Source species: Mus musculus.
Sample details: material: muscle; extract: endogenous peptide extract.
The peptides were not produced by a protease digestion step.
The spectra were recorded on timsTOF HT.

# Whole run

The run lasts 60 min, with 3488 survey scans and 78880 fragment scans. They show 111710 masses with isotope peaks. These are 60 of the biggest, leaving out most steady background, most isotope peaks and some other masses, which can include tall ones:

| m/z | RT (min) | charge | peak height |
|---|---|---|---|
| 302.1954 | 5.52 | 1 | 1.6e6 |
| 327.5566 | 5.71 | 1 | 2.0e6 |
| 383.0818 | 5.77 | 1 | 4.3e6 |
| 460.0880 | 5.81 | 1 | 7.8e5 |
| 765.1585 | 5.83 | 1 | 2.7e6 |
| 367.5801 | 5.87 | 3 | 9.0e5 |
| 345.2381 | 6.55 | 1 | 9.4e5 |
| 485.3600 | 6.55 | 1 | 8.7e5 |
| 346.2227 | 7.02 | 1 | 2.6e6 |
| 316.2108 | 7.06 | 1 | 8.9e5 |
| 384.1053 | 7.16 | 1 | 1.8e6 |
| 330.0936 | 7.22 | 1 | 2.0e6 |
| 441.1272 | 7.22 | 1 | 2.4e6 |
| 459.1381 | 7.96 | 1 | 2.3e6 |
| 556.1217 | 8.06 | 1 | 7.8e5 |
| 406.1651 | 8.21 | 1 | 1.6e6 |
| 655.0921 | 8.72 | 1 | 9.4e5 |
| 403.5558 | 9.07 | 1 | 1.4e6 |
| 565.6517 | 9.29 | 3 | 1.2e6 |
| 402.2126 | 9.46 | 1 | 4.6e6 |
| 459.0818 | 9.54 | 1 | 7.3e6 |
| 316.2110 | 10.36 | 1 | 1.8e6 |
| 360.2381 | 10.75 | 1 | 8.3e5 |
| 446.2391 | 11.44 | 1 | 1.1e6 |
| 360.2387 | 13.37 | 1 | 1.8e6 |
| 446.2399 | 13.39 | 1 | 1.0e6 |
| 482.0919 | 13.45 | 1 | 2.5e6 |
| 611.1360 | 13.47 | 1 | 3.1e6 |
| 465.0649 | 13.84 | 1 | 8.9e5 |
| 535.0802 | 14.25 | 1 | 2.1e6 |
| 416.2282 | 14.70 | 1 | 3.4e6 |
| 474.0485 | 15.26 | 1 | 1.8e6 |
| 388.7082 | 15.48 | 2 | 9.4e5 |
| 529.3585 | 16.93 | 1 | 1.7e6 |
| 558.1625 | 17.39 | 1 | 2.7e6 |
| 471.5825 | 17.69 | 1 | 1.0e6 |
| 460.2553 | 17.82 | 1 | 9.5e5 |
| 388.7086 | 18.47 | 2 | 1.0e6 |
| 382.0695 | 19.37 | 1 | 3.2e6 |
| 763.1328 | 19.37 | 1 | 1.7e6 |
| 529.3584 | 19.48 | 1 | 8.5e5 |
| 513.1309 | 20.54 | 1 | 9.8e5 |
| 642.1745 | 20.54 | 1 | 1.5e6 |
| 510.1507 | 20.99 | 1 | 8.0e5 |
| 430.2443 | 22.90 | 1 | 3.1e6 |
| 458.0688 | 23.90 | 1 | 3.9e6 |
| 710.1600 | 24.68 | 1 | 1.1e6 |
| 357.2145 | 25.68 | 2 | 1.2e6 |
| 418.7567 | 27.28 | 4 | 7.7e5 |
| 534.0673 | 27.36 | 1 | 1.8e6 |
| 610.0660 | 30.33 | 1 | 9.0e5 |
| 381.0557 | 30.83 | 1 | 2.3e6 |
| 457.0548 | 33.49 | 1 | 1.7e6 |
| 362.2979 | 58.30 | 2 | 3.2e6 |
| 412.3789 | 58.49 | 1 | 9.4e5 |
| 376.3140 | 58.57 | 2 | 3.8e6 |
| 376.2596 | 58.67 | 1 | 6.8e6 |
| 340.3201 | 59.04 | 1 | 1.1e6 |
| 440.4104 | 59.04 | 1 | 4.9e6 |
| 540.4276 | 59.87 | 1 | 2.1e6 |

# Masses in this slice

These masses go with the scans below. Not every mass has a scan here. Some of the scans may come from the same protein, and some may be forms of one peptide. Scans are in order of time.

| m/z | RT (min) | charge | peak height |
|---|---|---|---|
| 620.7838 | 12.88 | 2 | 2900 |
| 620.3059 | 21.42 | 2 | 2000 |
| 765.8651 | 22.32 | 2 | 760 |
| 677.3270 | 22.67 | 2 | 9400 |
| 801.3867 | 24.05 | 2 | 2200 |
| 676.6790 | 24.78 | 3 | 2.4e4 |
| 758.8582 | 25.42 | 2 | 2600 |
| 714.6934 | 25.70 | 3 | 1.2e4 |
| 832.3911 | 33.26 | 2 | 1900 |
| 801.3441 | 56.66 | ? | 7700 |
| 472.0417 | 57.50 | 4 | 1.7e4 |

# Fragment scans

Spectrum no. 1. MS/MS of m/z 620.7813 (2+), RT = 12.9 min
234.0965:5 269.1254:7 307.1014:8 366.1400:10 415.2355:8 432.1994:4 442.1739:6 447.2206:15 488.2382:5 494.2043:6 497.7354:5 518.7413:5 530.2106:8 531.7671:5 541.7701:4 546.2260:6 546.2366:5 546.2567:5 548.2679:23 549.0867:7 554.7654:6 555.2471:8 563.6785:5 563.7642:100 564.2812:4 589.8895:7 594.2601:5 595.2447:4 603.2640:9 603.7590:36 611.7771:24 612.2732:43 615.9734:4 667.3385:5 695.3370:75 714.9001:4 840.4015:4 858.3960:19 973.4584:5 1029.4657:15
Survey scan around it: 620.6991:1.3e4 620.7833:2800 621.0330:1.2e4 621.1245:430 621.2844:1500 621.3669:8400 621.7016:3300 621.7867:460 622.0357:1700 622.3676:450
Best match: NPGNYFTKGGAD
Confidence: 99%
Alternative assignments: none
Peak labels: b3 at 269.1254 | b4-NH3 at 366.1400 | y5 at 447.2206 | b10^2 at 518.7413 | b5 at 546.2260 | y6 at 548.2679 | y11-H2O^2 at 554.7654 | y11-NH3^2 at 555.2471 | y11^2 at 563.7642 | prec-H2O^2 at 611.7771 | prec-NH3^2 at 612.2732 | y7 at 695.3370 | y8-H2O at 840.4015 | y8 at 858.3960 | y10 at 1029.4657

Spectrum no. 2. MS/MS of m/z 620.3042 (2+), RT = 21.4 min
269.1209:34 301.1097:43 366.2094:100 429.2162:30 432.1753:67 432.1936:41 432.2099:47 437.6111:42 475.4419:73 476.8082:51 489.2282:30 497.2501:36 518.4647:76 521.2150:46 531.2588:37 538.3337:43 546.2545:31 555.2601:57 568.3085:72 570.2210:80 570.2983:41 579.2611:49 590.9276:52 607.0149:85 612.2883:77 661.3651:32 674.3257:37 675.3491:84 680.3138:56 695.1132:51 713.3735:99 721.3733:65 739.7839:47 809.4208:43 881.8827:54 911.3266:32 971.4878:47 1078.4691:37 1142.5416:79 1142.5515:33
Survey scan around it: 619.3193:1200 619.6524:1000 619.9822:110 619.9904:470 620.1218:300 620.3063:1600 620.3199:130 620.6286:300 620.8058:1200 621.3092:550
Best match: PGNYFTKGGADL
Confidence: 99%
Alternative assignments: none
Peak labels: b3 at 269.1209 | b4 at 432.1936 | y5 at 432.2099 | b10^2 at 497.2501 | b11-NH3^2 at 546.2545 | b5 at 579.2611 | y7 at 661.3651 | b6 at 680.3138 | y9 at 971.4878 | y11 at 1142.5515

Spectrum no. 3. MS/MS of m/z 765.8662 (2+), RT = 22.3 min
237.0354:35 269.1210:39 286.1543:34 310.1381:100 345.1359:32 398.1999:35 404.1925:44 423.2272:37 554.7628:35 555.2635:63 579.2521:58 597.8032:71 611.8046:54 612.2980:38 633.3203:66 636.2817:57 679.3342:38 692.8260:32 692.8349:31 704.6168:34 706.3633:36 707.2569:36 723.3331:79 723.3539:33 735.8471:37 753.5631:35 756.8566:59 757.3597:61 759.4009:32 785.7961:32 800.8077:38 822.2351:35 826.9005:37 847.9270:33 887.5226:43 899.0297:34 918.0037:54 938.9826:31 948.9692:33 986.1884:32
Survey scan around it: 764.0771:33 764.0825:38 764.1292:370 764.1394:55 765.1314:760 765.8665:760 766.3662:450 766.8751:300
Relative to scan 2, the neutral mass is about 291.12 Da heavier. Shared peaks include scan 2's b3 and b5. Shifted by that mass: scan 2's y5 to 723.3331 (y7 here).
Best match: PGNYFTKGGADLYQ
Confidence: 90%
Alternative assignments: none
Peak labels: b3 at 269.1210 | y2 at 310.1381 | y3 at 423.2272 | b11^2 at 554.7628 | b5 at 579.2521 | b13^2 at 692.8260 | y7 at 723.3331 | prec-H2O^2 at 756.8566 | prec-NH3^2 at 757.3597

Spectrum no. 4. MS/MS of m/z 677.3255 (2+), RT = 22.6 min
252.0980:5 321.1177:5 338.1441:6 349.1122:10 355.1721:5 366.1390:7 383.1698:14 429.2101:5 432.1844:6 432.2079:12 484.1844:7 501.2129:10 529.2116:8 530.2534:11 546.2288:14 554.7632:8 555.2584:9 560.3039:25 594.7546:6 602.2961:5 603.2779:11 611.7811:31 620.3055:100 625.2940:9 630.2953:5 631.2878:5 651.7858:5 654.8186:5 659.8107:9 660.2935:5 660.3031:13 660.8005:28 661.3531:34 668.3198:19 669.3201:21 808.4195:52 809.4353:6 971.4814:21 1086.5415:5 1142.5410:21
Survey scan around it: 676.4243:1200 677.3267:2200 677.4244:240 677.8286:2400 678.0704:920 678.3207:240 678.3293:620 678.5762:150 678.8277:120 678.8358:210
Against scan 1, the neutral mass is about 113.09 Da heavier. Recurring here: scan 1's b5. Shifted by that mass: scan 1's y5 to 560.3039 (y6 here), y6 to 661.3531 (y7 here), y7 to 808.4195 (y8 here), y8 to 971.4814 (y9 here), y10 to 1142.5410 (y11 here).
Best match: NPGNYFTKGGADL
Confidence: 99%
Alternative assignments: none
Peak labels: b3-NH3 at 252.0980 | a4 at 355.1721 | b4-NH3 at 366.1390 | b4 at 383.1698 | int PGNY at 432.1844 | y5 at 432.2079 | b5-NH3 at 529.2116 | b5 at 546.2288 | y6 at 560.3039 | b12^2 at 611.7811 | y12^2 at 620.3055 | y7 at 661.3531 | prec-H2O^2 at 668.3198 | y8 at 808.4195 | y9 at 971.4814 | y11 at 1142.5410

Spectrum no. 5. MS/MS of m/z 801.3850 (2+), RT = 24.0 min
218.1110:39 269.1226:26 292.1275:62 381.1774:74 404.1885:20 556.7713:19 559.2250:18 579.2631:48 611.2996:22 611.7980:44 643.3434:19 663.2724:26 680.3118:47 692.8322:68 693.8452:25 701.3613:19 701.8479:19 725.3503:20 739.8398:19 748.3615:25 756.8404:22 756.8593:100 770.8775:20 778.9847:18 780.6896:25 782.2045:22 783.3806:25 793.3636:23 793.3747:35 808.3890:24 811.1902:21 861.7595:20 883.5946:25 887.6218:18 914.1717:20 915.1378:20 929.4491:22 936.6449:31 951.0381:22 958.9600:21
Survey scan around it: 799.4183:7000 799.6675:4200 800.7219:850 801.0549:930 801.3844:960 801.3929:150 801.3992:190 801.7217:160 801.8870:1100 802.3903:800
Relative to scan 3, this peptide measures about 71.04 Da heavier. Recurring here: scan 3's b3, b5 and b13^2. Moved by the same mass: that scan's y2 to 381.1774 (y3 here).
Best match: PGNYFTKGGADLYQA
Confidence: 99%
Alternative assignments: none
Peak labels: y2 at 218.1110 | b3 at 269.1226 | y3 at 381.1774 | b5 at 579.2631 | b12^2 at 611.2996 | b6-NH3 at 663.2724 | b6 at 680.3118 | b13^2 at 692.8322 | b14^2 at 756.8593 | b7 at 808.3890

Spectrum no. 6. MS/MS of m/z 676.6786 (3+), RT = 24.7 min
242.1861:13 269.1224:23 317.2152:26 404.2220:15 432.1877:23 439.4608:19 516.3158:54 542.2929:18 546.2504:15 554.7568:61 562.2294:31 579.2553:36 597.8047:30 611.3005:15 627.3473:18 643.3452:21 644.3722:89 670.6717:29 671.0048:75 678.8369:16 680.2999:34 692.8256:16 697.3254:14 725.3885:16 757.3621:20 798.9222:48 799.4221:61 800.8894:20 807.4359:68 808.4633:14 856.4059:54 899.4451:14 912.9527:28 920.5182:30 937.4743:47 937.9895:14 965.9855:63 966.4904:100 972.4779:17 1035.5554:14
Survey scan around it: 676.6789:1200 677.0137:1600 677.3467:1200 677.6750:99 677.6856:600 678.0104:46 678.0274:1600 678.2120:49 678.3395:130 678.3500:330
Relative to scan 5, this peptide measures about 426.26 Da heavier. The peaks in common include scan 5's b3, b5, b6, b12^2 and b13^2. Moved by the same mass: that scan's y2 to 644.3722 (y6 here), y3 to 807.4359 (y7 here).
Best match: PGNYFTKGGADLYQAQLKG
Confidence: 99%
Alternative assignments: none
Peak labels: int LK at 242.1861 | b3 at 269.1224 | y3 at 317.2152 | y7^2 at 404.2220 | b4 at 432.1877 | y5 at 516.3158 | b11^2 at 554.7568 | b5-NH3 at 562.2294 | b5 at 579.2553 | b12^2 at 611.3005 | y6-NH3 at 627.3473 | y6 at 644.3722 | prec-H2O^3 at 670.6717 | prec-NH3^3 at 671.0048 | b6 at 680.2999 | b13^2 at 692.8256 | y14^2 at 725.3885 | y15^2 at 798.9222 | y15^2+i at 799.4221 | y7 at 807.4359 | b16^2 at 856.4059 | b17^2 at 912.9527 | y8 at 920.5182 | y17^2 at 937.4743 | y18^2 at 965.9855 | y18^2+i at 966.4904 | y9 at 1035.5554

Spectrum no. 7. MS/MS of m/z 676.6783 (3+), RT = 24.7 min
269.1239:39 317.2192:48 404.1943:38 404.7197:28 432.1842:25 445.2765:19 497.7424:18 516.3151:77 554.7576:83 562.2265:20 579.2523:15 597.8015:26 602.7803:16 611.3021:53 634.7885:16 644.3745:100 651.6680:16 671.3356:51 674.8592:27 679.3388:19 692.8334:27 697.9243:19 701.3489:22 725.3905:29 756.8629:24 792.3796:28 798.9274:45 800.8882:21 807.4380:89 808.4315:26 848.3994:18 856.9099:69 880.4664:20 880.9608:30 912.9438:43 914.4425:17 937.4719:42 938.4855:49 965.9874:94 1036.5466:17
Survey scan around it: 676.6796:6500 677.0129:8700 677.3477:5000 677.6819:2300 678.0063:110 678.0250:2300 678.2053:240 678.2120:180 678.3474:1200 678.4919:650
Same precursor as scan 6 and at about the same time. Shared peaks include that scan's y3, y5, y6, y7, y14^2, y15^2, y17^2 and y18^2.
Best match: PGNYFTKGGADLYQAQLKG
Confidence: 99%
Alternative assignments: none
Peak labels: b3 at 269.1239 | y3 at 317.2192 | a4 at 404.1943 | b4 at 432.1842 | y4 at 445.2765 | y5 at 516.3151 | b11^2 at 554.7576 | b5-NH3 at 562.2265 | b5 at 579.2523 | b12-NH3^2 at 602.7803 | b12^2 at 611.3021 | y6 at 644.3745 | y13^2 at 674.8592 | b13^2 at 692.8334 | y14^2 at 725.3905 | b14^2 at 756.8629 | b15^2 at 792.3796 | y15^2 at 798.9274 | y7 at 807.4380 | b8-NH3 at 848.3994 | y16^2 at 880.4664 | y16^2+i at 880.9608 | b17^2 at 912.9438 | y17^2 at 937.4719 | y18^2 at 965.9874

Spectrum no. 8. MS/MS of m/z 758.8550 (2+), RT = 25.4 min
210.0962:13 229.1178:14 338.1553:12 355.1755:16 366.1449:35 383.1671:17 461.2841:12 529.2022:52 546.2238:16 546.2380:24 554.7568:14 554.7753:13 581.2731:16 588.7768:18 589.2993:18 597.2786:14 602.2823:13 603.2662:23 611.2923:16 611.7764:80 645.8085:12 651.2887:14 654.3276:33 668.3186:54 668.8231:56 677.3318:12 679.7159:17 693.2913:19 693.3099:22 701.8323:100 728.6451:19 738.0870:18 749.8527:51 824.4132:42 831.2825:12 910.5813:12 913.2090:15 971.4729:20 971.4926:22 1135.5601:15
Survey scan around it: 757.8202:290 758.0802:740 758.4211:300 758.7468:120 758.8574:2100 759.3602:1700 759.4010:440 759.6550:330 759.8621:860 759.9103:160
Against scan 4, this peptide measures about 163.06 Da heavier. The peaks in common include that scan's b4, b5 and b12^2. Moved by the same mass, divided by the ion's charge: scan 4's y7 to 824.4132 (y8 here), y8 to 971.4926 (y9 here), y12^2 to 701.8323 (y13^2 here).
Best match: NPGNYFTKGGADLY
Confidence: 90%
Alternative assignments: none
Peak labels: int DL at 229.1178 | b4-NH3 at 366.1449 | b4 at 383.1671 | b5-NH3 at 529.2022 | b5 at 546.2238 | b12-NH3^2 at 603.2662 | b12^2 at 611.7764 | b13^2 at 668.3186 | b13^2+i at 668.8231 | b6 at 693.2913 | y13^2 at 701.8323 | prec-H2O^2 at 749.8527 | y8 at 824.4132 | y9 at 971.4926

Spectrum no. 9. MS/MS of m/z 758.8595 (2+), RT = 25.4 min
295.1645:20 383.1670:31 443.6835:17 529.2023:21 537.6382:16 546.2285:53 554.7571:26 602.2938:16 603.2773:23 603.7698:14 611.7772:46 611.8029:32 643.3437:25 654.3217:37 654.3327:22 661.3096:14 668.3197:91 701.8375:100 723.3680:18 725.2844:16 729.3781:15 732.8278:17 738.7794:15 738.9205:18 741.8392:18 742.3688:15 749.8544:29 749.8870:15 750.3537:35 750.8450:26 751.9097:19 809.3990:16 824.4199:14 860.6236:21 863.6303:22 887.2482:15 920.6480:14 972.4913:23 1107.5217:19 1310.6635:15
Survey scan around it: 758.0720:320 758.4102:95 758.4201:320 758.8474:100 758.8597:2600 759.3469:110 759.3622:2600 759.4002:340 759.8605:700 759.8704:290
The same precursor as scan 8 and at about the same time. Recurring here: scan 8's b4, b5, b12^2, b13^2, y8 and y13^2.
Best match: NPGNYFTKGGADLY
Confidence: 99%
Alternative assignments: none
Peak labels: y2 at 295.1645 | b4 at 383.1670 | b5-NH3 at 529.2023 | b5 at 546.2285 | b12^2 at 611.7772 | b13^2 at 668.3197 | y13^2 at 701.8375 | y7 at 723.3680 | prec-H2O^2 at 749.8544 | prec-H2O^2+i at 750.3537 | y8 at 824.4199 | b11 at 1107.5217

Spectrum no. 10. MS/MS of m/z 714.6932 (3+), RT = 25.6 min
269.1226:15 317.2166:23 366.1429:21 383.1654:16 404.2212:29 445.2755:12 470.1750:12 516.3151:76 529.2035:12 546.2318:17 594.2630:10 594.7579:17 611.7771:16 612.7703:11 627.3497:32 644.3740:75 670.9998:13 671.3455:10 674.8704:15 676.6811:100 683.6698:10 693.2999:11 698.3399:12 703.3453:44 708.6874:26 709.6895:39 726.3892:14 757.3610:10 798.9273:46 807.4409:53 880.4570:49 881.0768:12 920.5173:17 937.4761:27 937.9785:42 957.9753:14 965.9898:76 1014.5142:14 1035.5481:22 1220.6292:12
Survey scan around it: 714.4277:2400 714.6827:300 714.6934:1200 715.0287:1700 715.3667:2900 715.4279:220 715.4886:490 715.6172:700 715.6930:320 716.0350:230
Compared with scan 6, the neutral mass is about 114.04 Da heavier. The peaks in common include that scan's y6, y7, y7^2, y8, y9, y15^2, y17^2 and y18^2. Moved by the same mass, divided by the ion's charge: that scan's b3 to 383.1654 (b4 here), b4 to 546.2318 (b5 here), b5 to 693.2999 (b6 here), b11^2 to 611.7771 (b12^2 here).
Best match: NPGNYFTKGGADLYQAQLKG
Confidence: 99%
Alternative assignments: none
Peak labels: b3 at 269.1226 | y3 at 317.2166 | b4-NH3 at 366.1429 | b4 at 383.1654 | y7^2 at 404.2212 | y4 at 445.2755 | y5 at 516.3151 | b5-NH3 at 529.2035 | b5 at 546.2318 | b12^2 at 611.7771 | y6-NH3 at 627.3497 | y6 at 644.3740 | y13^2 at 674.8704 | y19^3 at 676.6811 | b6 at 693.2999 | prec-H2O^3 at 708.6874 | y15^2 at 798.9273 | y7 at 807.4409 | y16^2 at 880.4570 | y8 at 920.5173 | y17^2 at 937.4761 | y17^2+i at 937.9785 | y18^2 at 965.9898 | y19^2 at 1014.5142 | y9 at 1035.5481 | y12 at 1220.6292

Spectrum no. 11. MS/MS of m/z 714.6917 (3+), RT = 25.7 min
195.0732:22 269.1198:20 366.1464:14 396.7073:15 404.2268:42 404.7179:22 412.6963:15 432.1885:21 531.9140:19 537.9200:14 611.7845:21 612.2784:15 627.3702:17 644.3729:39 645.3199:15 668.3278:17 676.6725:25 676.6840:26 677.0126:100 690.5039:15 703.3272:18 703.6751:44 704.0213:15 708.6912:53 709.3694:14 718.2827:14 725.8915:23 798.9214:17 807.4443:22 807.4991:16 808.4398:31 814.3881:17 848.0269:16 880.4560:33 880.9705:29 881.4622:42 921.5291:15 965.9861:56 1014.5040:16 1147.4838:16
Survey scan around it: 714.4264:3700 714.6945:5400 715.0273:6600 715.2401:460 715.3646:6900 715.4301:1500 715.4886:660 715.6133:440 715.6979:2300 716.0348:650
The same precursor as scan 10 and at about the same time. Recurring here: scan 10's b12^2, y6, y7, y7^2, y15^2, y16^2, y18^2 and y19^2.
Best match: NPGNYFTKGGADLYQAQLKG
Confidence: 90%
Alternative assignments: none
Peak labels: b2-NH3 at 195.0732 | b3 at 269.1198 | b4-NH3 at 366.1464 | y7^2 at 404.2268 | int PGNY at 432.1885 | b12^2 at 611.7845 | y6 at 644.3729 | b13^2 at 668.3278 | prec-H2O^3 at 708.6912 | y15^2 at 798.9214 | y7 at 807.4443 | y16^2 at 880.4560 | y18^2 at 965.9861 | y19^2 at 1014.5040

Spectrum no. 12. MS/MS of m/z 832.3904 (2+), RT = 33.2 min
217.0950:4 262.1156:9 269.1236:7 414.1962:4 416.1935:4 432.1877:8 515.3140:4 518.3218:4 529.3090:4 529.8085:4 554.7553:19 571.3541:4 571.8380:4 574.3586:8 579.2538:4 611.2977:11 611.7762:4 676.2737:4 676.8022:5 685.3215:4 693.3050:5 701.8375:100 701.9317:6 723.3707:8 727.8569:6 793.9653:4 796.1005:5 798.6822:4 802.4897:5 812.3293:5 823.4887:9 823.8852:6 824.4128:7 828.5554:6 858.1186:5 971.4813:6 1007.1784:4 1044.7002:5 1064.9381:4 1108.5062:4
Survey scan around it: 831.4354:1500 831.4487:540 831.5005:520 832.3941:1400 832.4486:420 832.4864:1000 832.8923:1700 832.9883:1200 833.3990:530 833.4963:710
Compared with scan 9, the neutral mass is about 147.06 Da heavier. The peaks in common include that scan's y7, y8 and y13^2. Moved by the same mass, divided by the ion's charge: scan 9's b5 to 693.3050 (b6 here), b12^2 to 685.3215 (b13^2 here).
Best match: FNPGNYFTKGGADLY
Confidence: 90%
Alternative assignments: none
Peak labels: b2 at 262.1156 | int NPG at 269.1236 | b4 at 416.1935 | int PGNY at 432.1877 | b10-H2O^2 at 554.7553 | int PGNYF at 579.2538 | b6-NH3 at 676.2737 | b13-NH3^2 at 676.8022 | b13^2 at 685.3215 | b6 at 693.3050 | y13^2 at 701.8375 | y7 at 723.3707 | prec-NH3^2 at 823.8852 | y8 at 824.4128 | y9 at 971.4813 | b10-H2O at 1108.5062

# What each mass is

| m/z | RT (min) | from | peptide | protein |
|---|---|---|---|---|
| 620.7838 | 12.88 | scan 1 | NPGNYFTKGGAD | Semenoclotin (Q62216) |
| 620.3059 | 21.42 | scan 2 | PGNYFTKGGADL | Semenoclotin (Q62216) |
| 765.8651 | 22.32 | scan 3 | PGNYFTKGGADLYQ | Semenoclotin (Q62216) |
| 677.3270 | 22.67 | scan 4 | NPGNYFTKGGADL | Semenoclotin (Q62216) |
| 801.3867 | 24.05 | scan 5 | PGNYFTKGGADLYQA | Semenoclotin (Q62216) |
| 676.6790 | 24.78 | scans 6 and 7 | PGNYFTKGGADLYQAQLKG | Semenoclotin (Q62216) |
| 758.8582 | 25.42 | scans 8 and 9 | NPGNYFTKGGADLY | Semenoclotin (Q62216) |
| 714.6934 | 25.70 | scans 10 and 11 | NPGNYFTKGGADLYQAQLKG | Semenoclotin (Q62216) |
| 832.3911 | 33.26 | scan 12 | FNPGNYFTKGGADLY | Semenoclotin (Q62216) |
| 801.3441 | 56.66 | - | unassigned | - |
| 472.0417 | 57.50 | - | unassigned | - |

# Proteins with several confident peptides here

- Scans 1, 2, 3, 4, 5, 6, 7, 8, 9, 10, 11 and 12: 9 peptides of Semenoclotin (Q62216). These scans cover residues 355-375 of its 375 residues.